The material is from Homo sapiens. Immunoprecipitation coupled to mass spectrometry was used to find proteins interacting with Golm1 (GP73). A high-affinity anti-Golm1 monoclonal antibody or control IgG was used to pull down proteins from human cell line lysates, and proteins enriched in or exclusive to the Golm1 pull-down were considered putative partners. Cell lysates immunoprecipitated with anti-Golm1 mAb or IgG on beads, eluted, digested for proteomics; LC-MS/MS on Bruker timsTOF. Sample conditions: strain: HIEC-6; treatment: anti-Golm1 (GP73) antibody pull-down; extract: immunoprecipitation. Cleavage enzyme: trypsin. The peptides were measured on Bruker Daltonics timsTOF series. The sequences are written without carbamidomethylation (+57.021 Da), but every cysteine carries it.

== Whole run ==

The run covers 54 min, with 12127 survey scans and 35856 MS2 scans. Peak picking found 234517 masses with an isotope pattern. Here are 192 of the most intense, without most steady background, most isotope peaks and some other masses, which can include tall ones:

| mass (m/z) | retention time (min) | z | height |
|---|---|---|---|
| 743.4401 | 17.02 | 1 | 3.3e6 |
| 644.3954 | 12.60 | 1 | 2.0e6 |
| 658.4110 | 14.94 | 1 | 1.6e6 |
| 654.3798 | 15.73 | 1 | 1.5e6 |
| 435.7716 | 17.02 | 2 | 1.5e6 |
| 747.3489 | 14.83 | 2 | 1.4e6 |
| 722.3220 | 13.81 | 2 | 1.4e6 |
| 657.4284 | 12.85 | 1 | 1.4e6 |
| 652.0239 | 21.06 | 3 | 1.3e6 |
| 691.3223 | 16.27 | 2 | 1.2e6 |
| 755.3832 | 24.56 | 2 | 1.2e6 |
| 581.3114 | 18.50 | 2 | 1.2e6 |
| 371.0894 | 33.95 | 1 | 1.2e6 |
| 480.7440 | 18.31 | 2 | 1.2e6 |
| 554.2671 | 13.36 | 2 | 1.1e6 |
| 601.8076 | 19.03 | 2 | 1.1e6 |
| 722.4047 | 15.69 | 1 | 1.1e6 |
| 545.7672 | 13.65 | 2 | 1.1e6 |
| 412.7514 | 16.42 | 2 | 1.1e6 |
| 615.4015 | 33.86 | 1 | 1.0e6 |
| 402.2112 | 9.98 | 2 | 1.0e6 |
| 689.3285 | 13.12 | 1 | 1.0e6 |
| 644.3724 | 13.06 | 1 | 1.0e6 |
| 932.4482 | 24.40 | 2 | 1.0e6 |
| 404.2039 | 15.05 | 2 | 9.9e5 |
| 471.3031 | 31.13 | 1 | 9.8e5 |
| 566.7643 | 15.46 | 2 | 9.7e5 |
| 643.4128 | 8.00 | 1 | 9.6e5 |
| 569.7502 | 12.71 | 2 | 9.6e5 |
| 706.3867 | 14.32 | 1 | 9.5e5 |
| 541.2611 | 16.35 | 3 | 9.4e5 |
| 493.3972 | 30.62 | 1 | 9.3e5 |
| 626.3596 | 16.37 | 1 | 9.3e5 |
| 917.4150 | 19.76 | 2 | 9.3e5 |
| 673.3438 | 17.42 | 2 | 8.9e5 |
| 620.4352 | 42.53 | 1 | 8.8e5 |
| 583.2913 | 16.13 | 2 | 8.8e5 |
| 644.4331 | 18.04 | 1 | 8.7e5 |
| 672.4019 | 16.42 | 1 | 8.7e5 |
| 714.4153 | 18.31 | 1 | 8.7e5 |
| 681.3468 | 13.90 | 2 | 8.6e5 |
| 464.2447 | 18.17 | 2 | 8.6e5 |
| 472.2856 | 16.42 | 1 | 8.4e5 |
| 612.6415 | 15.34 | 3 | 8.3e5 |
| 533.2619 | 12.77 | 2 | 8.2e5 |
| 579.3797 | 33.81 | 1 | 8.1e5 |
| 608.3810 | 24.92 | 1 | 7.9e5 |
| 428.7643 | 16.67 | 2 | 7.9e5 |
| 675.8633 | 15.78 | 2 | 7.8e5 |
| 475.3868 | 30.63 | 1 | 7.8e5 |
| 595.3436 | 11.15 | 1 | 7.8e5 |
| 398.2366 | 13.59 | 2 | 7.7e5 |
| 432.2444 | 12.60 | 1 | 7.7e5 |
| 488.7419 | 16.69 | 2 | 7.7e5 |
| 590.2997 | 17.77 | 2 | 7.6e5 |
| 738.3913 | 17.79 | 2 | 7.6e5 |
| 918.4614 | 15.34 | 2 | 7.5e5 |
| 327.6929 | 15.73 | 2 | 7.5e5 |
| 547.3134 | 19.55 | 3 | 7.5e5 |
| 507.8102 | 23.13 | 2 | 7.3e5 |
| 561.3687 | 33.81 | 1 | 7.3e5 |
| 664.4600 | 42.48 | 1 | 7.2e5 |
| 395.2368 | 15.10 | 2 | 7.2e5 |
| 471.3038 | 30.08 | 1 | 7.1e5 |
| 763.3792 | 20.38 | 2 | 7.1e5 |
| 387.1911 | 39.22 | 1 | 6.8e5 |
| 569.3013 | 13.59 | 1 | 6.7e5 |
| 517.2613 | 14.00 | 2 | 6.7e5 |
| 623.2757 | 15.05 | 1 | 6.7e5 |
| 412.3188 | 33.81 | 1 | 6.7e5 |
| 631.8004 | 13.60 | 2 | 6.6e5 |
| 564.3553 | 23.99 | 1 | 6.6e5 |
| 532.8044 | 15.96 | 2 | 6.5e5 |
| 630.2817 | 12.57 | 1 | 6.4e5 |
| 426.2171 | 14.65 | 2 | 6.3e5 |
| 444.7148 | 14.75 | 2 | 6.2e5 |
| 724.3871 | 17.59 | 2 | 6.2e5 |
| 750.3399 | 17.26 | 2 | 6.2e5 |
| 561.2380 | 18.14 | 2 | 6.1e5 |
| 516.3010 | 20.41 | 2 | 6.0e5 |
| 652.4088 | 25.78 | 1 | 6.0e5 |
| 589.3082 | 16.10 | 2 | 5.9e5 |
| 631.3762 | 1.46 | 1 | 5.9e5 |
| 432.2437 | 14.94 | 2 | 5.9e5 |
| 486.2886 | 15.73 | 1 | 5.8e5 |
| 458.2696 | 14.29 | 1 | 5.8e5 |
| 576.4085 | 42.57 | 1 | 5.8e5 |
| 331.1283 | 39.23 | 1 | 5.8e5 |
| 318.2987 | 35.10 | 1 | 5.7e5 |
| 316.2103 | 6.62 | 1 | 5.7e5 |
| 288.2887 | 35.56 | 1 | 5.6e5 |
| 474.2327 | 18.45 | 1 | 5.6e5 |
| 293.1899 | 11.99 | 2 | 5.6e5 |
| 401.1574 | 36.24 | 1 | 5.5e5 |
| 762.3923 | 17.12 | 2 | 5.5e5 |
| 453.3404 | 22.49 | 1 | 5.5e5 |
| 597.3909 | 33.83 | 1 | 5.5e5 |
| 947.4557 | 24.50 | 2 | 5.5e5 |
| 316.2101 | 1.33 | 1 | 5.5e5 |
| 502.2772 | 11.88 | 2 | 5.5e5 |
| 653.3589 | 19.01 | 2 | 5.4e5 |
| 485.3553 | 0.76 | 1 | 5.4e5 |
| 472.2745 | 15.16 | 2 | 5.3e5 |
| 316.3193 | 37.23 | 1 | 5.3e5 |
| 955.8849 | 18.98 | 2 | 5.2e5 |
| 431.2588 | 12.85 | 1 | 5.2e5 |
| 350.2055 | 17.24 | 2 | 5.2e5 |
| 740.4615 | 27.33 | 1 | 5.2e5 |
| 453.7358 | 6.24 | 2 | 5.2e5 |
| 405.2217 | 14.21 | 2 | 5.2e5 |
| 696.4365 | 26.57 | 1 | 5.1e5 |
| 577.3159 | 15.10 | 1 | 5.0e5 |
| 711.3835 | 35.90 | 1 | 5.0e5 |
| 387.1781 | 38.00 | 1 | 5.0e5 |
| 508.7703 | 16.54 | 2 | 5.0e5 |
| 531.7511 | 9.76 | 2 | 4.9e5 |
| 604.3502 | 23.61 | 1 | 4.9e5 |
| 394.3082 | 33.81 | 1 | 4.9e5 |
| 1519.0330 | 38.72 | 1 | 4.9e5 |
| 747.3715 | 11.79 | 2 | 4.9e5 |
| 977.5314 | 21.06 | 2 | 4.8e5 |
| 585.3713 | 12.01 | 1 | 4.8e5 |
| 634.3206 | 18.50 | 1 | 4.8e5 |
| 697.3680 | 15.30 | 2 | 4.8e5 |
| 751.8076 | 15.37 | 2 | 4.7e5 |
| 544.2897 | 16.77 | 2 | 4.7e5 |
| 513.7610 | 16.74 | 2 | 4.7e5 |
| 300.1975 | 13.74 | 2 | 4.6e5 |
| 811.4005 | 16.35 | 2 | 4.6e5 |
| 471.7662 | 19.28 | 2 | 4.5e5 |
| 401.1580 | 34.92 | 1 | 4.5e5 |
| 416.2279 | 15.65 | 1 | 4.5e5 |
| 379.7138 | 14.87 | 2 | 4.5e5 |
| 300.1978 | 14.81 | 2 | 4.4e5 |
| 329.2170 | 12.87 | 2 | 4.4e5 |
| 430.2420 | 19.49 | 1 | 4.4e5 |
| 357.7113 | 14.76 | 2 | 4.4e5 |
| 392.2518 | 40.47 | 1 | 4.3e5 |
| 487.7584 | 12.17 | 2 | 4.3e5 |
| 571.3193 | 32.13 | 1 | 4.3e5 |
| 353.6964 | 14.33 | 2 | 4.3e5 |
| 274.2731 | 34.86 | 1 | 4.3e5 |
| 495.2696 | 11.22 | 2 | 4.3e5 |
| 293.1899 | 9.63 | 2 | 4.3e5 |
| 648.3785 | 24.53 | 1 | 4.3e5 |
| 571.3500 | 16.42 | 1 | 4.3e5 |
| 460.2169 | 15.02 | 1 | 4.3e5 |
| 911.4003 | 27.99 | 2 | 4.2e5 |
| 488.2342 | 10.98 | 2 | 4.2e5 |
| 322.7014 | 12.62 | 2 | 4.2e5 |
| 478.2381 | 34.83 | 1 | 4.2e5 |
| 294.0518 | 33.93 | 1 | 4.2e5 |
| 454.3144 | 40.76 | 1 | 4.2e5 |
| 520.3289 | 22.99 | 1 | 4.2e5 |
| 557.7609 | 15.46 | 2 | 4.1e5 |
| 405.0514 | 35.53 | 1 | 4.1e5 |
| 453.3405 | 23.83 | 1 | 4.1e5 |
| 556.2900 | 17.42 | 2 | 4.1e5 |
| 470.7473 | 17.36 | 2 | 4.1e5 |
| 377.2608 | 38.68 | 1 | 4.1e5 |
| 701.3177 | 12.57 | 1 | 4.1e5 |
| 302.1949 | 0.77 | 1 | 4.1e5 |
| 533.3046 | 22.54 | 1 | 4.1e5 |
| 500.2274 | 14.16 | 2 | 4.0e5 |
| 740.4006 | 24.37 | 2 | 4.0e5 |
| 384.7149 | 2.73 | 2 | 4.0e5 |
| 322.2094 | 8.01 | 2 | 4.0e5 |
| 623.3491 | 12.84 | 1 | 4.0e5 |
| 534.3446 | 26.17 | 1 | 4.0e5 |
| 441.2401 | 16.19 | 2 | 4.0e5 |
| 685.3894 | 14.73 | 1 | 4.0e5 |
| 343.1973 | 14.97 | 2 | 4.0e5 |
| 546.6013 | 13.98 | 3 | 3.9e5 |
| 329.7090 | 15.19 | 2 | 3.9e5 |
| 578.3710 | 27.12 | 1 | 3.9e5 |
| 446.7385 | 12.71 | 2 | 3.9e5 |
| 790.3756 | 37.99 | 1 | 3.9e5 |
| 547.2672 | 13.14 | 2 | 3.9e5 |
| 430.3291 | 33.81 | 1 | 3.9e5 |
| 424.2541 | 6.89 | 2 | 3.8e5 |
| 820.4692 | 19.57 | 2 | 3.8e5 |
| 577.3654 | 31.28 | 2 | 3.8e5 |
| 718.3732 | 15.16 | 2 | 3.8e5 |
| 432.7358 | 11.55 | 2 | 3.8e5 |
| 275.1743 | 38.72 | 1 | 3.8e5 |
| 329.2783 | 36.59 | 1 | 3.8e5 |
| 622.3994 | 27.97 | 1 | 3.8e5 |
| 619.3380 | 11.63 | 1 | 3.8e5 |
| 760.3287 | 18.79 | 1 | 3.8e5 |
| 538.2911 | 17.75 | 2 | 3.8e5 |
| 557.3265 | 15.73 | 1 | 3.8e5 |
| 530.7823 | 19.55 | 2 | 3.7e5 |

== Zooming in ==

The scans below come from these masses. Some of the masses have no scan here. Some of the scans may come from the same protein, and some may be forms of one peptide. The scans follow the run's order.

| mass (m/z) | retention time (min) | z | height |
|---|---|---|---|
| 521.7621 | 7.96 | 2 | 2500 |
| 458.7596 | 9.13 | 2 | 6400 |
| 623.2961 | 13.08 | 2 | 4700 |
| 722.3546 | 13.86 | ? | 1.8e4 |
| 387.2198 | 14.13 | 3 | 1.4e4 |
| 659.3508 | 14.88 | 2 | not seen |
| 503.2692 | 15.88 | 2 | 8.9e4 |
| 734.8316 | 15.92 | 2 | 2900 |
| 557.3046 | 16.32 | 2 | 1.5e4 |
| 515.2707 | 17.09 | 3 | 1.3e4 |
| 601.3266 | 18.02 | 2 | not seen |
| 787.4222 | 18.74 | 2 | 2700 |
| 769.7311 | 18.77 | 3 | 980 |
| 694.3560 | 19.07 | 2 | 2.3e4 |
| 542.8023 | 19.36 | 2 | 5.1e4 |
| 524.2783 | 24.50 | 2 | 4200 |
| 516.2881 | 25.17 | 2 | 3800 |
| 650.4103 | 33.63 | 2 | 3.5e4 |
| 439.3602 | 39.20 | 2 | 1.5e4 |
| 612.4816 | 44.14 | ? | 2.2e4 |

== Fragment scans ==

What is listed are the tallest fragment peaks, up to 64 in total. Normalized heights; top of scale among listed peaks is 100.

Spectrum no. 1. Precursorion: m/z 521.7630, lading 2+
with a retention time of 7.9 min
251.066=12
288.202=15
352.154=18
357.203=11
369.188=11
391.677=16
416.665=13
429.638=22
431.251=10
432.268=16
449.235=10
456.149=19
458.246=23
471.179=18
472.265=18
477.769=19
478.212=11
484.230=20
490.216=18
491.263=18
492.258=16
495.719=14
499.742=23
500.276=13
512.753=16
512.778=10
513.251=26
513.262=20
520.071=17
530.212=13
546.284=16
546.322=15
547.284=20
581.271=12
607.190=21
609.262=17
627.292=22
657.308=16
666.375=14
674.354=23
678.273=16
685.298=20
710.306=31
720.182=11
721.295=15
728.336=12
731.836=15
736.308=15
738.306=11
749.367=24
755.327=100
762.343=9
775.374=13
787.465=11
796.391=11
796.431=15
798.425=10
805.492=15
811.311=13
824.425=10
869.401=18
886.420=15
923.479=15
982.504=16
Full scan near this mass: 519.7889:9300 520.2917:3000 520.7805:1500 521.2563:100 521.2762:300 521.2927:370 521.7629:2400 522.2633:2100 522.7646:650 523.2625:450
Possible identities: {"[-17.0265]-QRTQEELR": "fairly high, 90%"}
Protein: Desmoplakin (DSP, P15924)
Labelled peaks:
251.066=12 (?)
288.202=15 (y2)
352.154=18 (?)
357.203=11 (?)
369.188=11 (b3)
391.677=16 (?)
416.665=13 (?)
429.638=22 (?)
431.251=10 (?)
432.268=16 (?)
449.235=10 (?)
456.149=19 (?)
458.246=23 (?)
471.179=18 (?)
472.265=18 (?)
477.769=19 (?)
478.212=11 (?)
484.230=20 (?)
490.216=18 (?)
491.263=18 (?)
492.258=16 (?)
495.719=14 (?)
499.742=23 (?)
500.276=13 (?)
512.753=16 (p-H2O++)
512.778=10 (?)
513.251=26 (p-NH3++)
513.262=20 (?)
520.071=17 (?)
530.212=13 (?)
546.284=16 (y4)
546.322=15 (?)
547.284=20 (?)
581.271=12 (?)
607.190=21 (?)
609.262=17 (b5-NH3)
627.292=22 (?)
657.308=16 (y5-NH3)
666.375=14 (?)
674.354=23 (y5)
678.273=16 (?)
685.298=20 (?)
710.306=31 (?)
720.182=11 (?)
721.295=15 (?)
728.336=12 (?)
731.836=15 (?)
736.308=15 (?)
738.306=11 (b6-NH3)
749.367=24 (?)
755.327=100 (b6)
762.343=9 (?)
775.374=13 (?)
787.465=11 (?)
796.391=11 (?)
796.431=15 (?)
798.425=10 (?)
805.492=15 (?)
811.311=13 (?)
824.425=10 (?)
869.401=18 (?)
886.420=15 (?)
923.479=15 (?)
982.504=16 (?)

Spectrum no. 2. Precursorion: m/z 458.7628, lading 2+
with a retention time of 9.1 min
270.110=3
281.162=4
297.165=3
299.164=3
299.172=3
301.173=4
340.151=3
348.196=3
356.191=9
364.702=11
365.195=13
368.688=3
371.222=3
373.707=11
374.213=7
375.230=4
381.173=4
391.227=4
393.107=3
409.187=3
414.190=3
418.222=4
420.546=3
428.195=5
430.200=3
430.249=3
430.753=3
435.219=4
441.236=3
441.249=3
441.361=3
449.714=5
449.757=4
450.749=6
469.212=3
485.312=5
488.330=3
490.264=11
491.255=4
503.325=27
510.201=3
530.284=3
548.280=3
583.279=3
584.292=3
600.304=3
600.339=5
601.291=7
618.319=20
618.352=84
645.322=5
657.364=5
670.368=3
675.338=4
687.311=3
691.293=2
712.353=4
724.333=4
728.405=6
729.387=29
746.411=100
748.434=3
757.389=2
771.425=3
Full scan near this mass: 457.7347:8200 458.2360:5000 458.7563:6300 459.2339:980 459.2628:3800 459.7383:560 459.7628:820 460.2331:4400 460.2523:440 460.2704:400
Possible identities: {"GLQDSIRK": "high, 99%"}
Protein: Desmoplakin (DSP, P15924)
Labelled peaks:
270.110=3 (?)
281.162=4 (b3-H2O)
297.165=3 (?)
299.164=3 (?)
299.172=3 (b3)
301.173=4 (?)
340.151=3 (?)
348.196=3 (?)
356.191=9 (?)
364.702=11 (y6-H2O++)
365.195=13 (y6-NH3++)
368.688=3 (?)
371.222=3 (?)
373.707=11 (y6++)
374.213=7 (?)
375.230=4 (?)
381.173=4 (?)
391.227=4 (?)
393.107=3 (?)
409.187=3 (?)
414.190=3 (b4)
418.222=4 (?)
420.546=3 (?)
428.195=5 (?)
430.200=3 (?)
430.249=3 (y7++)
430.753=3 (?)
435.219=4 (?)
441.236=3 (?)
441.249=3 (?)
441.361=3 (?)
449.714=5 (?)
449.757=4 (p-H2O++)
450.749=6 (?)
469.212=3 (?)
485.312=5 (y4-H2O)
488.330=3 (?)
490.264=11 (?)
491.255=4 (?)
503.325=27 (y4)
510.201=3 (?)
530.284=3 (?)
548.280=3 (?)
583.279=3 (?)
584.292=3 (?)
600.304=3 (?)
600.339=5 (y5-H2O)
601.291=7 (?)
618.319=20 (?)
618.352=84 (y5)
645.322=5 (?)
657.364=5 (?)
670.368=3 (?)
675.338=4 (?)
687.311=3 (?)
691.293=2 (?)
712.353=4 (?)
724.333=4 (?)
728.405=6 (y6-H2O)
729.387=29 (y6-NH3)
746.411=100 (y6)
748.434=3 (?)
757.389=2 (?)
771.425=3 (?)

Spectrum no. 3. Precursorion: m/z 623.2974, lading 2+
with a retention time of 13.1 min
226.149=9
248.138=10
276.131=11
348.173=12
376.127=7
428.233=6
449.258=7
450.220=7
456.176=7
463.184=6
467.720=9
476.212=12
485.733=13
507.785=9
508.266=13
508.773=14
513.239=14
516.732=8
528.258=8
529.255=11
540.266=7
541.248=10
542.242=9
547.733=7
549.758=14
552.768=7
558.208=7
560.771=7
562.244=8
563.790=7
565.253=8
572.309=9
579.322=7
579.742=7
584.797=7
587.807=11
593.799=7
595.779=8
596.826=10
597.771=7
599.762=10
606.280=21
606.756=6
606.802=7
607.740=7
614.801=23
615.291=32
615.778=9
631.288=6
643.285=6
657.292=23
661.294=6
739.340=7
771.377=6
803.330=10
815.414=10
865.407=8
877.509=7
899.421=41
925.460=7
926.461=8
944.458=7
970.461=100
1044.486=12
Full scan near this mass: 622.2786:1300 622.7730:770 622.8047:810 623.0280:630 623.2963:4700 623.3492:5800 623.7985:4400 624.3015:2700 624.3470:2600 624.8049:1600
Possible identities: {"FQAELEESHR": "fairly high, 90%"}
Protein: Pericentrin (PCNT, O95613)
Labelled peaks:
226.149=9 (?)
248.138=10 (a2)
276.131=11 (b2)
348.173=12 (?)
376.127=7 (?)
428.233=6 (?)
449.258=7 (?)
450.220=7 (y7++)
456.176=7 (?)
463.184=6 (?)
467.720=9 (?)
476.212=12 (b4)
485.733=13 (y8++)
507.785=9 (?)
508.266=13 (?)
508.773=14 (?)
513.239=14 (?)
516.732=8 (?)
528.258=8 (y4)
529.255=11 (?)
540.266=7 (?)
541.248=10 (y9-NH3++)
542.242=9 (?)
547.733=7 (?)
549.758=14 (y9++)
552.768=7 (?)
558.208=7 (?)
560.771=7 (?)
562.244=8 (?)
563.790=7 (?)
565.253=8 (?)
572.309=9 (?)
579.322=7 (?)
579.742=7 (?)
584.797=7 (?)
587.807=11 (?)
593.799=7 (?)
595.779=8 (?)
596.826=10 (?)
597.771=7 (?)
599.762=10 (?)
606.280=21 (?)
606.756=6 (?)
606.802=7 (?)
607.740=7 (?)
614.801=23 (?)
615.291=32 (?)
615.778=9 (?)
631.288=6 (?)
643.285=6 (?)
657.292=23 (y5)
661.294=6 (?)
739.340=7 (?)
771.377=6 (?)
803.330=10 (?)
815.414=10 (?)
865.407=8 (?)
877.509=7 (?)
899.421=41 (y7)
925.460=7 (?)
926.461=8 (?)
944.458=7 (?)
970.461=100 (y8)
1044.486=12 (?)

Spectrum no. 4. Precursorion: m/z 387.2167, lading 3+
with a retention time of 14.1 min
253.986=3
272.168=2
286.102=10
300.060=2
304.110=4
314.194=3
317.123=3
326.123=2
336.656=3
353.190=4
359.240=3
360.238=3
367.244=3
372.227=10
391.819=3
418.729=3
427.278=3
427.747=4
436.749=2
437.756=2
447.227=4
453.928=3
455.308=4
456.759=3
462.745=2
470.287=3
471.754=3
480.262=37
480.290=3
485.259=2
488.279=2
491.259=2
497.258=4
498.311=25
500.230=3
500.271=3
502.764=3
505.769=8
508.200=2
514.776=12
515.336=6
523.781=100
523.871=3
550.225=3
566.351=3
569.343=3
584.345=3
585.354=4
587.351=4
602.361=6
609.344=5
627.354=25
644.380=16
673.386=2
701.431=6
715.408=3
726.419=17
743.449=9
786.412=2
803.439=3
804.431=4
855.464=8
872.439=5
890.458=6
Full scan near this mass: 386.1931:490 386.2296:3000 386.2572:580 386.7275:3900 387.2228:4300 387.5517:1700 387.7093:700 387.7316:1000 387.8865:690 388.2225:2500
Possible identities: {"LSSEVEALRR": "high, 99%"}
Protein: Desmoplakin (DSP, P15924)
Labelled peaks:
253.986=3 (?)
272.168=2 (?)
286.102=10 (internal SSE-H2O)
300.060=2 (?)
304.110=4 (internal SSE)
314.194=3 (y2-NH3)
317.123=3 (?)
326.123=2 (?)
336.656=3 (?)
353.190=4 (?)
359.240=3 (?)
360.238=3 (?)
367.244=3 (?)
372.227=10 (y6++)
391.819=3 (?)
418.729=3 (?)
427.278=3 (y3-NH3)
427.747=4 (y7-H2O++)
436.749=2 (y7++)
437.756=2 (?)
447.227=4 (?)
453.928=3 (?)
455.308=4 (?)
456.759=3 (?)
462.745=2 (?)
470.287=3 (?)
471.754=3 (y8-NH3++)
480.262=37 (y8++)
480.290=3 (?)
485.259=2 (?)
488.279=2 (?)
491.259=2 (?)
497.258=4 (?)
498.311=25 (y4-NH3)
500.230=3 (?)
500.271=3 (?)
502.764=3 (?)
505.769=8 (?)
508.200=2 (?)
514.776=12 (y9-H2O++)
515.336=6 (y4)
523.781=100 (y9++)
523.871=3 (?)
550.225=3 (?)
566.351=3 (?)
569.343=3 (?)
584.345=3 (?)
585.354=4 (?)
587.351=4 (?)
602.361=6 (?)
609.344=5 (?)
627.354=25 (y5-NH3)
644.380=16 (y5)
673.386=2 (?)
701.431=6 (?)
715.408=3 (?)
726.419=17 (y6-NH3)
743.449=9 (y6)
786.412=2 (?)
803.439=3 (?)
804.431=4 (?)
855.464=8 (y7-NH3)
872.439=5 (?)
890.458=6 (?)

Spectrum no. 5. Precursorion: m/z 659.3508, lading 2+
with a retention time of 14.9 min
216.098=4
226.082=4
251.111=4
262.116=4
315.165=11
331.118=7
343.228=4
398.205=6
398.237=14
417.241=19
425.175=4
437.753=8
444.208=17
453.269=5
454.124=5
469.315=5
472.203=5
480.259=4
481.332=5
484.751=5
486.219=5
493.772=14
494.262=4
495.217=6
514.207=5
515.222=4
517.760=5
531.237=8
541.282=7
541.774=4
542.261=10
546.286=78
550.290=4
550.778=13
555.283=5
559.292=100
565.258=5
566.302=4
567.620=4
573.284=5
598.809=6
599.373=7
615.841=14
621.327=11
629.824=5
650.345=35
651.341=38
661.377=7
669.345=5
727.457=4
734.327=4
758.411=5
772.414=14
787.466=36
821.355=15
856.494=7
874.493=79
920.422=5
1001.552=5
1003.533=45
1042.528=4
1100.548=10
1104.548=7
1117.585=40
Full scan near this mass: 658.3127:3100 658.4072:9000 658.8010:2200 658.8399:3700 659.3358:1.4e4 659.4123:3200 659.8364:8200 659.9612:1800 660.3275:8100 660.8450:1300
Possible identities: {"SLNESKIEIER": "high, 99%"}
Protein: Desmoplakin (DSP, P15924)
Labelled peaks:
216.098=4 (?)
226.082=4 (?)
251.111=4 (?)
262.116=4 (?)
315.165=11 (b3)
331.118=7 (?)
343.228=4 (?)
398.205=6 (?)
398.237=14 (?)
417.241=19 (y3)
425.175=4 (?)
437.753=8 (y7++)
444.208=17 (b4)
453.269=5 (?)
454.124=5 (?)
469.315=5 (?)
472.203=5 (?)
480.259=4 (?)
481.332=5 (?)
484.751=5 (?)
486.219=5 (?)
493.772=14 (?)
494.262=4 (?)
495.217=6 (?)
514.207=5 (b5-NH3)
515.222=4 (?)
517.760=5 (?)
531.237=8 (b5)
541.282=7 (?)
541.774=4 (?)
542.261=10 (?)
546.286=78 (y4)
550.290=4 (y9-H2O++)
550.778=13 (y9-NH3++)
555.283=5 (?)
559.292=100 (y9++)
565.258=5 (?)
566.302=4 (?)
567.620=4 (?)
573.284=5 (?)
598.809=6 (?)
599.373=7 (?)
615.841=14 (y10++)
621.327=11 (?)
629.824=5 (?)
650.345=35 (p-H2O++)
651.341=38 (?)
661.377=7 (?)
669.345=5 (?)
727.457=4 (?)
734.327=4 (?)
758.411=5 (?)
772.414=14 (b7)
787.466=36 (y6)
821.355=15 (?)
856.494=7 (y7-H2O)
874.493=79 (y7)
920.422=5 (?)
1001.552=5 (?)
1003.533=45 (y8)
1042.528=4 (?)
1100.548=10 (y9-NH3)
1104.548=7 (?)
1117.585=40 (y9)
Probably mixed in: NVALVSGDTENAK [z=2] - b4 at 398.237; y7 at 734.327; y8 at 821.355; y9 at 920.422; y11 at 1104.548

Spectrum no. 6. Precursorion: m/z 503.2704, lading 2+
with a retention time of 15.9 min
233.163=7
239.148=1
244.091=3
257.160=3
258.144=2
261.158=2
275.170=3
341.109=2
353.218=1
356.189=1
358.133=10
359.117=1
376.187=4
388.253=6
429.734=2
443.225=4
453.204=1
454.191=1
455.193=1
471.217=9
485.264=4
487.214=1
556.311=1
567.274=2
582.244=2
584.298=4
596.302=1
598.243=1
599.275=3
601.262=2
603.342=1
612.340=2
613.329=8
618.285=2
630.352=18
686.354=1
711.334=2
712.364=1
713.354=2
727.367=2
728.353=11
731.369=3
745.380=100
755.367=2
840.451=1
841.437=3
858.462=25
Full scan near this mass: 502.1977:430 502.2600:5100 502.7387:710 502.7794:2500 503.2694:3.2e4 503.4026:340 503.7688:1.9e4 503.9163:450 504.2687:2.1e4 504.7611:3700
Possible identities: {"FLDQNLQK": "high, 99%"}
Protein: Desmoplakin (DSP, P15924)
Labelled peaks:
233.163=7 (a2)
239.148=1 (?)
244.091=3 (internal DQ)
257.160=3 (y2-H2O)
258.144=2 (y2-NH3)
261.158=2 (b2)
275.170=3 (y2)
341.109=2 (?)
353.218=1 (?)
356.189=1 (internal QNL)
358.133=10 (internal DQN)
359.117=1 (?)
376.187=4 (b3)
388.253=6 (y3)
429.734=2 (y7++)
443.225=4 (?)
453.204=1 (?)
454.191=1 (?)
455.193=1 (?)
471.217=9 (internal LDQN)
485.264=4 (y4-NH3)
487.214=1 (b4-NH3)
556.311=1 (?)
567.274=2 (?)
582.244=2 (?)
584.298=4 (?)
596.302=1 (?)
598.243=1 (?)
599.275=3 (?)
601.262=2 (b5-NH3)
603.342=1 (?)
612.340=2 (?)
613.329=8 (y5-NH3)
618.285=2 (b5)
630.352=18 (y5)
686.354=1 (?)
711.334=2 (?)
712.364=1 (?)
713.354=2 (b6-H2O)
727.367=2 (y6-H2O)
728.353=11 (y6-NH3)
731.369=3 (b6)
745.380=100 (y6)
755.367=2 (?)
840.451=1 (y7-H2O)
841.437=3 (y7-NH3)
858.462=25 (y7)

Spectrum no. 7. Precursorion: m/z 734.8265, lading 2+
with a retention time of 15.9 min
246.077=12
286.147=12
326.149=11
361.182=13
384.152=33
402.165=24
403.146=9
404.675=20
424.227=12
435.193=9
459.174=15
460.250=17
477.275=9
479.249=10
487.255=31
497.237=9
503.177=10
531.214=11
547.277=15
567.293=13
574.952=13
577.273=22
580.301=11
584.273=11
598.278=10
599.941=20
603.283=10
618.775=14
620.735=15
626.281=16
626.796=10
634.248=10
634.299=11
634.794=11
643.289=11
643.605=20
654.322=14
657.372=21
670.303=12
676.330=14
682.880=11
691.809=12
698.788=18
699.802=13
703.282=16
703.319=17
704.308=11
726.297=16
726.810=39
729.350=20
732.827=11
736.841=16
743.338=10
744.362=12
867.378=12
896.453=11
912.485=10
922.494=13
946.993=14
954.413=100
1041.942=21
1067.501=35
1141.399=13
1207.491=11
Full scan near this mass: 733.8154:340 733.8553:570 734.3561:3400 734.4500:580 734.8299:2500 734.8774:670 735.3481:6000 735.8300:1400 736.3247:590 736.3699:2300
Possible identities: {"ESGQISYDEVGER": "high, 99%"}
Protein: Desmoplakin (DSP, P15924)
Labelled peaks:
246.077=12 (?)
286.147=12 (y2-H2O)
326.149=11 (?)
361.182=13 (y3)
384.152=33 (b4-H2O)
402.165=24 (b4)
403.146=9 (?)
404.675=20 (?)
424.227=12 (?)
435.193=9 (?)
459.174=15 (?)
460.250=17 (y4)
477.275=9 (?)
479.249=10 (?)
487.255=31 (?)
497.237=9 (b5-H2O)
503.177=10 (?)
531.214=11 (?)
547.277=15 (?)
567.293=13 (?)
574.952=13 (?)
577.273=22 (?)
580.301=11 (?)
584.273=11 (b6-H2O)
598.278=10 (y10++)
599.941=20 (?)
603.283=10 (?)
618.775=14 (?)
620.735=15 (?)
626.281=16 (?)
626.796=10 (y11++)
634.248=10 (?)
634.299=11 (?)
634.794=11 (?)
643.289=11 (?)
643.605=20 (?)
654.322=14 (?)
657.372=21 (?)
670.303=12 (y12++)
676.330=14 (?)
682.880=11 (?)
691.809=12 (?)
698.788=18 (?)
699.802=13 (?)
703.282=16 (?)
703.319=17 (?)
704.308=11 (y6)
726.297=16 (?)
726.810=39 (?)
729.350=20 (?)
732.827=11 (?)
736.841=16 (?)
743.338=10 (?)
744.362=12 (?)
867.378=12 (y7)
896.453=11 (?)
912.485=10 (?)
922.494=13 (?)
946.993=14 (?)
954.413=100 (y8)
1041.942=21 (?)
1067.501=35 (y9)
1141.399=13 (?)
1207.491=11 (?)

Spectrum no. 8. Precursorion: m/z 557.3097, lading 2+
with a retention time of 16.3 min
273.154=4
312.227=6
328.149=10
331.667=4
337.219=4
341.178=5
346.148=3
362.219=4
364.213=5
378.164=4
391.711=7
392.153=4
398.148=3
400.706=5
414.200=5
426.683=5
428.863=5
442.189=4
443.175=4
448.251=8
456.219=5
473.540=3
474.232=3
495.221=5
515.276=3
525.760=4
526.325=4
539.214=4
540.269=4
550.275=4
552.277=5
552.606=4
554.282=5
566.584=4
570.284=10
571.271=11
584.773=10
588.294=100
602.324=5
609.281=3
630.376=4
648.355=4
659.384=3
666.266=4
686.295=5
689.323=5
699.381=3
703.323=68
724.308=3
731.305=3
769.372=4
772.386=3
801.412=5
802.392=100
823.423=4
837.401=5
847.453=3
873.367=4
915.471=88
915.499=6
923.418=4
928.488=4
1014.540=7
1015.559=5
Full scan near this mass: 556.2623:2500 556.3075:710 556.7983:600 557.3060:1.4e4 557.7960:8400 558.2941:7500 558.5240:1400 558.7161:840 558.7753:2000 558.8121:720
Possible identities: {"VVIVDPETNK": "high, 99%"}
Protein: Desmoplakin (DSP, P15924)
Labelled peaks:
273.154=4 (?)
312.227=6 (b3)
328.149=10 (internal PET)
331.667=4 (?)
337.219=4 (?)
341.178=5 (?)
346.148=3 (?)
362.219=4 (?)
364.213=5 (?)
378.164=4 (?)
391.711=7 (?)
392.153=4 (?)
398.148=3 (?)
400.706=5 (?)
414.200=5 (?)
426.683=5 (?)
428.863=5 (?)
442.189=4 (internal PETN)
443.175=4 (internal DPET)
448.251=8 (?)
456.219=5 (?)
473.540=3 (?)
474.232=3 (?)
495.221=5 (?)
515.276=3 (?)
525.760=4 (?)
526.325=4 (b5)
539.214=4 (?)
540.269=4 (?)
550.275=4 (?)
552.277=5 (?)
552.606=4 (?)
554.282=5 (?)
566.584=4 (?)
570.284=10 (y5-H2O)
571.271=11 (y5-NH3)
584.773=10 (?)
588.294=100 (y5)
602.324=5 (?)
609.281=3 (?)
630.376=4 (?)
648.355=4 (?)
659.384=3 (?)
666.266=4 (?)
686.295=5 (y6-NH3)
689.323=5 (?)
699.381=3 (?)
703.323=68 (y6)
724.308=3 (?)
731.305=3 (?)
769.372=4 (?)
772.386=3 (?)
801.412=5 (?)
802.392=100 (y7)
823.423=4 (?)
837.401=5 (?)
847.453=3 (?)
873.367=4 (?)
915.471=88 (y8)
915.499=6 (?)
923.418=4 (?)
928.488=4 (?)
1014.540=7 (y9)
1015.559=5 (?)

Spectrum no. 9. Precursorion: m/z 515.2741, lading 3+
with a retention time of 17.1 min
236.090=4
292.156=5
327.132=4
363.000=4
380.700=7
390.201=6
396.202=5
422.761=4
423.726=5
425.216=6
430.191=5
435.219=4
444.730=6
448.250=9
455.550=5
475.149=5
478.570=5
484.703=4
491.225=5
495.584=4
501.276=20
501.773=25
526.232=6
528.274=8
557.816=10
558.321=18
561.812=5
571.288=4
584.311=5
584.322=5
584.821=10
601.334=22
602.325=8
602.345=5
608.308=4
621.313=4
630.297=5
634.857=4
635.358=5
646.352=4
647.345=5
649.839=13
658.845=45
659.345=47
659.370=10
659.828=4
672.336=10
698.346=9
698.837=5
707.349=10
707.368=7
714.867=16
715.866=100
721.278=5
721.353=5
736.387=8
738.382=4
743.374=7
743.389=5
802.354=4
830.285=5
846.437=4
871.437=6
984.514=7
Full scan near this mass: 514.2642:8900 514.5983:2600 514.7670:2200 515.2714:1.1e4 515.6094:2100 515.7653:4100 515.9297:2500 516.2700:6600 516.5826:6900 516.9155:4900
Possible identities: {"LNDSILQATEQRR": "high, 99%"}
Protein: Desmoplakin (DSP, P15924)
Labelled peaks:
236.090=4 (?)
292.156=5 (?)
327.132=4 (?)
363.000=4 (?)
380.700=7 (?)
390.201=6 (?)
396.202=5 (?)
422.761=4 (?)
423.726=5 (?)
425.216=6 (?)
430.191=5 (b4)
435.219=4 (?)
444.730=6 (y7++)
448.250=9 (?)
455.550=5 (?)
475.149=5 (?)
478.570=5 (?)
484.703=4 (?)
491.225=5 (?)
495.584=4 (?)
501.276=20 (y8++)
501.773=25 (y8++ iso1)
526.232=6 (?)
528.274=8 (?)
557.816=10 (y9++)
558.321=18 (?)
561.812=5 (?)
571.288=4 (y4-NH3)
584.311=5 (?)
584.322=5 (?)
584.821=10 (?)
601.334=22 (y10++)
602.325=8 (?)
602.345=5 (?)
608.308=4 (?)
621.313=4 (?)
630.297=5 (?)
634.857=4 (?)
635.358=5 (?)
646.352=4 (?)
647.345=5 (?)
649.839=13 (y11-H2O++)
658.845=45 (y11++)
659.345=47 (y11++ iso1)
659.370=10 (?)
659.828=4 (?)
672.336=10 (y5-NH3)
698.346=9 (?)
698.837=5 (?)
707.349=10 (y12-NH3++)
707.368=7 (?)
714.867=16 (?)
715.866=100 (y12++)
721.278=5 (?)
721.353=5 (?)
736.387=8 (?)
738.382=4 (?)
743.374=7 (y6-NH3)
743.389=5 (?)
802.354=4 (?)
830.285=5 (?)
846.437=4 (?)
871.437=6 (y7-NH3)
984.514=7 (y8-NH3)

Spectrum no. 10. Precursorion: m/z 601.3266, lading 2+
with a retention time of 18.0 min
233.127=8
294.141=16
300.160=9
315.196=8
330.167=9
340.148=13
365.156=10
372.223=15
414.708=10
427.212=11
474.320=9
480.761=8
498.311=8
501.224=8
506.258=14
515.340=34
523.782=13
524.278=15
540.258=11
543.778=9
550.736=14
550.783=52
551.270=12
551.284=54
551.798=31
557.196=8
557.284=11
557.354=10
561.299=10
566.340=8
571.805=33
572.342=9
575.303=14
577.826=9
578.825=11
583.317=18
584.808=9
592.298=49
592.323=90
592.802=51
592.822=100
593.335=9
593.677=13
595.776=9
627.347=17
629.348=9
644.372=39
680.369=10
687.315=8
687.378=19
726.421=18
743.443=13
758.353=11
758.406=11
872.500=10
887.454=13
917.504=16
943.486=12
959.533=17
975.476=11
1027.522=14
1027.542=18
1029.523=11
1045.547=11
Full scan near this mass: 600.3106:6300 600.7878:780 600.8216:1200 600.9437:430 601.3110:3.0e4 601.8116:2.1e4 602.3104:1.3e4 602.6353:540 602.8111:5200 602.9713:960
Against scan 4, the neutral mass is about 42.01 Da heavier. Shared peaks include scan 4's y4, y5, y6, y6++ and y9++.
Possible identities: {"[+42.0106]-LSSEVEALRR": "medium, 75%"}
Protein: Desmoplakin (DSP, P15924), if the peptide is right
Labelled peaks:
233.127=8 (?)
294.141=16 (?)
300.160=9 (?)
315.196=8 (?)
330.167=9 (b3)
340.148=13 (?)
365.156=10 (?)
372.223=15 (y6++)
414.708=10 (?)
427.212=11 (?)
474.320=9 (?)
480.761=8 (?)
498.311=8 (y4-NH3)
501.224=8 (?)
506.258=14 (?)
515.340=34 (y4)
523.782=13 (y9++)
524.278=15 (?)
540.258=11 (b5-H2O)
543.778=9 (?)
550.736=14 (?)
550.783=52 (?)
551.270=12 (?)
551.284=54 (?)
551.798=31 (?)
557.196=8 (?)
557.284=11 (?)
557.354=10 (?)
561.299=10 (?)
566.340=8 (?)
571.805=33 (?)
572.342=9 (?)
575.303=14 (?)
577.826=9 (?)
578.825=11 (?)
583.317=18 (?)
584.808=9 (?)
592.298=49 (?)
592.323=90 (p-H2O++)
592.802=51 (?)
592.822=100 (p-NH3++)
593.335=9 (?)
593.677=13 (?)
595.776=9 (?)
627.347=17 (y5-NH3)
629.348=9 (?)
644.372=39 (y5)
680.369=10 (?)
687.315=8 (b6)
687.378=19 (?)
726.421=18 (y6-NH3)
743.443=13 (y6)
758.353=11 (b7)
758.406=11 (?)
872.500=10 (y7)
887.454=13 (?)
917.504=16 (?)
943.486=12 (?)
959.533=17 (y8)
975.476=11 (?)
1027.522=14 (?)
1027.542=18 (b9)
1029.523=11 (y9-NH3)
1045.547=11 (?)

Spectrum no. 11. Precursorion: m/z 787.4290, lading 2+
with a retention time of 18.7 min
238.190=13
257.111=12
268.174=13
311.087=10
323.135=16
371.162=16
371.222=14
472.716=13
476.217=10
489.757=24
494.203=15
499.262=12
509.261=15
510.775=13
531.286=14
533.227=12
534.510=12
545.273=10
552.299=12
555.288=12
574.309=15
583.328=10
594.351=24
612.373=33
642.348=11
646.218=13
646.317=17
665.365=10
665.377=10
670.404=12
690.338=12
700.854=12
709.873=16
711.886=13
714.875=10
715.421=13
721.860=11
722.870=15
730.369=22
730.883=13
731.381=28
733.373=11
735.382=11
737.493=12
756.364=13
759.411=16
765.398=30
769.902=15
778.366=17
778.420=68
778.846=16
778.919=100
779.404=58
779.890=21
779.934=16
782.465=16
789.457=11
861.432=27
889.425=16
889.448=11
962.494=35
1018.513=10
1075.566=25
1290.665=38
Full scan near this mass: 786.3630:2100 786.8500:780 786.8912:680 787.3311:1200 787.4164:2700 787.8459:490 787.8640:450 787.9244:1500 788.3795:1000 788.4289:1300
Possible identities: {"[+42.0106]-LKNTLTQTTENLR": "medium, 80%", "LK[+42.0106]NTLTQTTENLR": "very low, 10%"}
Protein: Desmoplakin (DSP, P15924)
Labelled peaks, assuming the first:
238.190=13 (?)
257.111=12 (?)
268.174=13 (?)
311.087=10 (?)
323.135=16 (?)
371.162=16 (?)
371.222=14 (?)
472.716=13 (?)
476.217=10 (?)
489.757=24 (?)
494.203=15 (?)
499.262=12 (?)
509.261=15 (?)
510.775=13 (?)
531.286=14 (y4)
533.227=12 (?)
534.510=12 (?)
545.273=10 (?)
552.299=12 (?)
555.288=12 (?)
574.309=15 (?)
583.328=10 (?)
594.351=24 (b5-H2O)
612.373=33 (b5)
642.348=11 (?)
646.218=13 (?)
646.317=17 (?)
665.365=10 (?)
665.377=10 (?)
670.404=12 (?)
690.338=12 (?)
700.854=12 (?)
709.873=16 (y12++)
711.886=13 (?)
714.875=10 (?)
715.421=13 (?)
721.860=11 (?)
722.870=15 (?)
730.369=22 (?)
730.883=13 (?)
731.381=28 (?)
733.373=11 (y6)
735.382=11 (?)
737.493=12 (?)
756.364=13 (?)
759.411=16 (?)
765.398=30 (?)
769.902=15 (?)
778.366=17 (?)
778.420=68 (p-H2O++)
778.846=16 (?)
778.919=100 (p-NH3++)
779.404=58 (?)
779.890=21 (?)
779.934=16 (?)
782.465=16 (?)
789.457=11 (?)
861.432=27 (y7)
889.425=16 (?)
889.448=11 (?)
962.494=35 (y8)
1018.513=10 (?)
1075.566=25 (y9)
1290.665=38 (y11)

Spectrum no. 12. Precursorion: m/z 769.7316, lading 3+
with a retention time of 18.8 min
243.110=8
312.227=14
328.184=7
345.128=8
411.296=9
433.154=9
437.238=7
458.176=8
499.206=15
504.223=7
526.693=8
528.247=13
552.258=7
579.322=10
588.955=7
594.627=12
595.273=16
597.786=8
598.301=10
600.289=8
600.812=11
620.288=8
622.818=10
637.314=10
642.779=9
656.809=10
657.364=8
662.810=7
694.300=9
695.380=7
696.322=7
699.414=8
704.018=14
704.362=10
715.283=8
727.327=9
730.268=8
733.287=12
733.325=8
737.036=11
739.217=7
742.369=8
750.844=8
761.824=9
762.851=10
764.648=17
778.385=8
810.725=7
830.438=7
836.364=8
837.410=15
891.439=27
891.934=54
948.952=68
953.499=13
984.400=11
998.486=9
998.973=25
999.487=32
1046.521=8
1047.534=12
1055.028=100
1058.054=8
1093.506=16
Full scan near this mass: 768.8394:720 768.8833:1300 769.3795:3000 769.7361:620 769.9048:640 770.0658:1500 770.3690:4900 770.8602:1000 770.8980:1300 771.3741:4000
Possible identities: {"VVIVDPETNKEMSVQEAYKK": "fairly high, 90%"}
Protein: Desmoplakin (DSP, P15924)
Labelled peaks:
243.110=8 (?)
312.227=14 (b3)
328.184=7 (internal IVD)
345.128=8 (?)
411.296=9 (b4)
433.154=9 (?)
437.238=7 (?)
458.176=8 (?)
499.206=15 (?)
504.223=7 (?)
526.693=8 (?)
528.247=13 (?)
552.258=7 (?)
579.322=10 (?)
588.955=7 (?)
594.627=12 (?)
595.273=16 (?)
597.786=8 (?)
598.301=10 (?)
600.289=8 (?)
600.812=11 (?)
620.288=8 (?)
622.818=10 (?)
637.314=10 (?)
642.779=9 (?)
656.809=10 (?)
657.364=8 (?)
662.810=7 (?)
694.300=9 (?)
695.380=7 (?)
696.322=7 (?)
699.414=8 (?)
704.018=14 (?)
704.362=10 (?)
715.283=8 (?)
727.327=9 (?)
730.268=8 (?)
733.287=12 (?)
733.325=8 (?)
737.036=11 (?)
739.217=7 (?)
742.369=8 (?)
750.844=8 (?)
761.824=9 (?)
762.851=10 (?)
764.648=17 (?)
778.385=8 (y13++)
810.725=7 (?)
830.438=7 (?)
836.364=8 (?)
837.410=15 (?)
891.439=27 (y15++)
891.934=54 (y15++ iso1)
948.952=68 (y16++)
953.499=13 (?)
984.400=11 (?)
998.486=9 (y17++)
998.973=25 (?)
999.487=32 (?)
1046.521=8 (y18-NH3++)
1047.534=12 (?)
1055.028=100 (y18++)
1058.054=8 (?)
1093.506=16 (?)

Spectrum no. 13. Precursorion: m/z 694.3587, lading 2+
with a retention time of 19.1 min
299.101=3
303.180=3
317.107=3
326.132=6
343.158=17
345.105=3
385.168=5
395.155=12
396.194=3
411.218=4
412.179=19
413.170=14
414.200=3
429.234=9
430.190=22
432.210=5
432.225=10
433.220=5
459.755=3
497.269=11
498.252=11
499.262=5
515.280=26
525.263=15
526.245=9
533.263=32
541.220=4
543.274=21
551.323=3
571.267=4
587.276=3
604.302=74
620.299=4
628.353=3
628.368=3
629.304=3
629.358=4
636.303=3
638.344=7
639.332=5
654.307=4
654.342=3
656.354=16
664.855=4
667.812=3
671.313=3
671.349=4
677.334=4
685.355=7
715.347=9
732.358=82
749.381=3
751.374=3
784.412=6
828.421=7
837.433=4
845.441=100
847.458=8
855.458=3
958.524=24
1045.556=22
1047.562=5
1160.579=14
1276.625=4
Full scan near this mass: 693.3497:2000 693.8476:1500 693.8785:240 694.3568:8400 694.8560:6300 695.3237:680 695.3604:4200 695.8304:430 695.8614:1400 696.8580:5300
Possible identities: {"LNDSILQATEQR": "high, 99%"}
Protein: Desmoplakin (DSP, P15924)
Labelled peaks:
299.101=3 (?)
303.180=3 (y2)
317.107=3 (internal NDS)
326.132=6 (b3-NH3)
343.158=17 (b3)
345.105=3 (?)
385.168=5 (?)
395.155=12 (?)
396.194=3 (?)
411.218=4 (?)
412.179=19 (b4-H2O)
413.170=14 (?)
414.200=3 (?)
429.234=9 (internal DSIL)
430.190=22 (b4)
432.210=5 (?)
432.225=10 (?)
433.220=5 (?)
459.755=3 (?)
497.269=11 (?)
498.252=11 (?)
499.262=5 (?)
515.280=26 (a5)
525.263=15 (b5-H2O)
526.245=9 (b5-NH3)
533.263=32 (y4)
541.220=4 (?)
543.274=21 (b5)
551.323=3 (?)
571.267=4 (?)
587.276=3 (y5-NH3)
604.302=74 (y5)
620.299=4 (?)
628.353=3 (?)
628.368=3 (?)
629.304=3 (y11-NH3++)
629.358=4 (?)
636.303=3 (?)
638.344=7 (b6-H2O)
639.332=5 (b6-NH3)
654.307=4 (?)
654.342=3 (?)
656.354=16 (b6)
664.855=4 (?)
667.812=3 (?)
671.313=3 (?)
671.349=4 (?)
677.334=4 (?)
685.355=7 (p-H2O++)
715.347=9 (?)
732.358=82 (y6)
749.381=3 (?)
751.374=3 (?)
784.412=6 (b7)
828.421=7 (y7-NH3)
837.433=4 (b8-H2O)
845.441=100 (y7)
847.458=8 (?)
855.458=3 (b8)
958.524=24 (y8)
1045.556=22 (y9)
1047.562=5 (?)
1160.579=14 (y10)
1276.625=4 (?)

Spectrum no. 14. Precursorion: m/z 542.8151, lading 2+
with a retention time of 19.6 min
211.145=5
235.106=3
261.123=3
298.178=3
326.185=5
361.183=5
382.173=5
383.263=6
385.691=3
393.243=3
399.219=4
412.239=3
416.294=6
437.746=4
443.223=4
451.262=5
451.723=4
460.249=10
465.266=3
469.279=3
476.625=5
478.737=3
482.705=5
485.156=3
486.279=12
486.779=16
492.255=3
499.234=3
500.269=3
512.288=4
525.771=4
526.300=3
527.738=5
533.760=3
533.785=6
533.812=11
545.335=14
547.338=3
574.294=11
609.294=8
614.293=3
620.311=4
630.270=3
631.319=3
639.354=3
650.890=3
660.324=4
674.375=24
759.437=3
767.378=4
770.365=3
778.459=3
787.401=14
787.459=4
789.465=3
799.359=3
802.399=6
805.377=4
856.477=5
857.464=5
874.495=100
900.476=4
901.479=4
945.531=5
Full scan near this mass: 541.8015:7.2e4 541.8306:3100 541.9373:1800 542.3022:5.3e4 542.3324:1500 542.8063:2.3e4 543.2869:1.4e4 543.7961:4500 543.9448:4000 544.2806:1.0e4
Possible identities: {"[+26.0157]-LASLEELKR": "medium, 75%"}
Protein: Desmoplakin (DSP, P15924), if the peptide is right
Labelled peaks:
211.145=5 (b2)
235.106=3 (?)
261.123=3 (?)
298.178=3 (b3)
326.185=5 (?)
361.183=5 (?)
382.173=5 (?)
383.263=6 (?)
385.691=3 (?)
393.243=3 (b4-H2O)
399.219=4 (?)
412.239=3 (?)
416.294=6 (y3)
437.746=4 (y7++)
443.223=4 (?)
451.262=5 (?)
451.723=4 (?)
460.249=10 (?)
465.266=3 (?)
469.279=3 (?)
476.625=5 (?)
478.737=3 (?)
482.705=5 (?)
485.156=3 (?)
486.279=12 (?)
486.779=16 (?)
492.255=3 (?)
499.234=3 (?)
500.269=3 (internal EELK)
512.288=4 (?)
525.771=4 (?)
526.300=3 (?)
527.738=5 (?)
533.760=3 (?)
533.785=6 (?)
533.812=11 (p-H2O++)
545.335=14 (y4)
547.338=3 (?)
574.294=11 (?)
609.294=8 (?)
614.293=3 (?)
620.311=4 (?)
630.270=3 (?)
631.319=3 (?)
639.354=3 (?)
650.890=3 (?)
660.324=4 (?)
674.375=24 (y5)
759.437=3 (?)
767.378=4 (?)
770.365=3 (?)
778.459=3 (?)
787.401=14 (?)
787.459=4 (y6)
789.465=3 (?)
799.359=3 (?)
802.399=6 (?)
805.377=4 (?)
856.477=5 (y7-H2O)
857.464=5 (y7-NH3)
874.495=100 (y7)
900.476=4 (?)
901.479=4 (?)
945.531=5 (y8)

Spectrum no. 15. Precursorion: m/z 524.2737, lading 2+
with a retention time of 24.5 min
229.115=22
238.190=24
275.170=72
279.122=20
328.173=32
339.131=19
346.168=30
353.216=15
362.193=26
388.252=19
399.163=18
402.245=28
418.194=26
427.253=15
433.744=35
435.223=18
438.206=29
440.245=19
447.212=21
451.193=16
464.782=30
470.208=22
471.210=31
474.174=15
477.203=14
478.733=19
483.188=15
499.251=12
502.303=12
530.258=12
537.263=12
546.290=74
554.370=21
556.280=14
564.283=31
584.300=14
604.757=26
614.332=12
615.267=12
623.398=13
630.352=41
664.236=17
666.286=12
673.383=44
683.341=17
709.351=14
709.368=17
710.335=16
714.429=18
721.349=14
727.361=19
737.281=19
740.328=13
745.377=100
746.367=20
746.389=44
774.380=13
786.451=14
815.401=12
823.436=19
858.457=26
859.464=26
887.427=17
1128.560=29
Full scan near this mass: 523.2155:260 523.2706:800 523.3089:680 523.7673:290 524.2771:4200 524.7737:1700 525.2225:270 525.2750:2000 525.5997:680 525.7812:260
Compared with scan 6, the neutral mass is about 42.01 Da heavier. Shared peaks include scan 6's y2, y3, y5, y6 and y7. Shifted by that mass: scan 6's b3 to 418.194.
Possible identities: {"[+42.0106]-FLDQNLQK": "fairly high, 90%"}
Protein: Desmoplakin (DSP, P15924)
Labelled peaks:
229.115=22 (?)
238.190=24 (?)
275.170=72 (y2)
279.122=20 (?)
328.173=32 (?)
339.131=19 (?)
346.168=30 (?)
353.216=15 (?)
362.193=26 (?)
388.252=19 (y3)
399.163=18 (?)
402.245=28 (?)
418.194=26 (b3)
427.253=15 (?)
433.744=35 (?)
435.223=18 (?)
438.206=29 (?)
440.245=19 (?)
447.212=21 (?)
451.193=16 (?)
464.782=30 (?)
470.208=22 (?)
471.210=31 (?)
474.174=15 (?)
477.203=14 (?)
478.733=19 (?)
483.188=15 (?)
499.251=12 (?)
502.303=12 (?)
530.258=12 (?)
537.263=12 (?)
546.290=74 (?)
554.370=21 (?)
556.280=14 (?)
564.283=31 (?)
584.300=14 (?)
604.757=26 (?)
614.332=12 (?)
615.267=12 (?)
623.398=13 (?)
630.352=41 (y5)
664.236=17 (?)
666.286=12 (?)
673.383=44 (?)
683.341=17 (?)
709.351=14 (?)
709.368=17 (?)
710.335=16 (?)
714.429=18 (?)
721.349=14 (?)
727.361=19 (y6-H2O)
737.281=19 (?)
740.328=13 (?)
745.377=100 (y6)
746.367=20 (?)
746.389=44 (?)
774.380=13 (?)
786.451=14 (?)
815.401=12 (?)
823.436=19 (?)
858.457=26 (y7)
859.464=26 (y7 iso1)
887.427=17 (?)
1128.560=29 (?)

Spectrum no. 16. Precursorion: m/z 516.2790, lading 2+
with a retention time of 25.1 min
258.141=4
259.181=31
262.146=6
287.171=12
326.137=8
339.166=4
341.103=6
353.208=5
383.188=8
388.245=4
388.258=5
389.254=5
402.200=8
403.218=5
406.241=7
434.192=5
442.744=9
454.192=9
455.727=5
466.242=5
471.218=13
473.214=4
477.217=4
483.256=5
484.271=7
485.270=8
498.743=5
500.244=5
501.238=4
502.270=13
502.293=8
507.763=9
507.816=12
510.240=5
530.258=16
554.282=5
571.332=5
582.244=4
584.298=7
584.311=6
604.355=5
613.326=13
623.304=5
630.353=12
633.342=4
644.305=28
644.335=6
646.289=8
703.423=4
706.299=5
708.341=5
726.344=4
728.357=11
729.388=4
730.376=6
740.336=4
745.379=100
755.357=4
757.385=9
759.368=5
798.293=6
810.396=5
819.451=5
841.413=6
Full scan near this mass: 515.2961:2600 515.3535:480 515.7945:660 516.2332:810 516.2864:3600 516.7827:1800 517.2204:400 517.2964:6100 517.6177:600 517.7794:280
Compared with scan 6, this peptide measures about 26.02 Da heavier. The peaks in common include that scan's y3, y5 and y6. Moved by the same mass: scan 6's b2 to 287.171, b3 to 402.200, b5 to 644.305, b6 to 757.385.
Possible identities: {"[+26.0157]-FLDQNLQK": "medium, 80%"}
Protein: Desmoplakin (DSP, P15924), if the peptide is right
Labelled peaks:
258.141=4 (y2-NH3)
259.181=31 (a2)
262.146=6 (?)
287.171=12 (b2)
326.137=8 (?)
339.166=4 (?)
341.103=6 (?)
353.208=5 (?)
383.188=8 (?)
388.245=4 (?)
388.258=5 (y3)
389.254=5 (?)
402.200=8 (b3)
403.218=5 (?)
406.241=7 (?)
434.192=5 (?)
442.744=9 (?)
454.192=9 (?)
455.727=5 (?)
466.242=5 (?)
471.218=13 (internal LDQN)
473.214=4 (?)
477.217=4 (?)
483.256=5 (?)
484.271=7 (?)
485.270=8 (y4-NH3)
498.743=5 (?)
500.244=5 (?)
501.238=4 (?)
502.270=13 (?)
502.293=8 (y4)
507.763=9 (p-NH3++)
507.816=12 (?)
510.240=5 (?)
530.258=16 (b4)
554.282=5 (?)
571.332=5 (?)
582.244=4 (?)
584.298=7 (?)
584.311=6 (?)
604.355=5 (?)
613.326=13 (y5-NH3)
623.304=5 (?)
630.353=12 (y5)
633.342=4 (?)
644.305=28 (b5)
644.335=6 (?)
646.289=8 (?)
703.423=4 (?)
706.299=5 (?)
708.341=5 (?)
726.344=4 (?)
728.357=11 (y6-NH3)
729.388=4 (a6)
730.376=6 (?)
740.336=4 (?)
745.379=100 (y6)
755.357=4 (?)
757.385=9 (b6)
759.368=5 (?)
798.293=6 (?)
810.396=5 (?)
819.451=5 (?)
841.413=6 (?)

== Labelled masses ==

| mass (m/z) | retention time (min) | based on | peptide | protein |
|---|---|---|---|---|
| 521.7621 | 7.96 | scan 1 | [-17.0265]-QRTQEELR | DSP |
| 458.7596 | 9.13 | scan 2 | GLQDSIRK | DSP |
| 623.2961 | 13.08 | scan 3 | FQAELEESHR | PCNT |
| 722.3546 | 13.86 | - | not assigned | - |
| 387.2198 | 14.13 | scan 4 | LSSEVEALRR | DSP |
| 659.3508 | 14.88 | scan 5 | SLNESKIEIER | DSP |
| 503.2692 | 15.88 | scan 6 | FLDQNLQK | DSP |
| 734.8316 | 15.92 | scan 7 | ESGQISYDEVGER | DSP |
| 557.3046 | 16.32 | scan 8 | VVIVDPETNK | DSP |
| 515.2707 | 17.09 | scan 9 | LNDSILQATEQRR | DSP |
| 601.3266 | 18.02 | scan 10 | [+42.0106]-LSSEVEALRR (uncertain) | DSP, if the peptide is right |
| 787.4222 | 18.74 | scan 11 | [+42.0106]-LKNTLTQTTENLR (site uncertain) | DSP |
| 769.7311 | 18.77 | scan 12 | VVIVDPETNKEMSVQEAYKK | DSP |
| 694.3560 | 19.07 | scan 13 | LNDSILQATEQR | DSP |
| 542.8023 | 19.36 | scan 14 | [+26.0157]-LASLEELKR (uncertain) | DSP, if the peptide is right |
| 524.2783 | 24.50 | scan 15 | [+42.0106]-FLDQNLQK | DSP |
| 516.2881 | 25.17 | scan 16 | [+26.0157]-FLDQNLQK (uncertain) | DSP, if the peptide is right |
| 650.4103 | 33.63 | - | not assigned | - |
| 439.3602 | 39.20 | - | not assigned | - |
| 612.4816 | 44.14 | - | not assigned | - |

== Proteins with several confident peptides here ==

- Scans 1, 2, 4, 5, 6, 7, 8, 9, 11, 12, 13 and 15: 11 peptides of Desmoplakin (DSP, P15924). These scans cover residues 394-401, 1057-1064, 1256-1268, 1412-1424, 1648-1655, 1657-1666, 1695-1705, 2237-2249 and 2466-2485 of its 2871 residues. Scans 10, 14 and 16 may belong here too.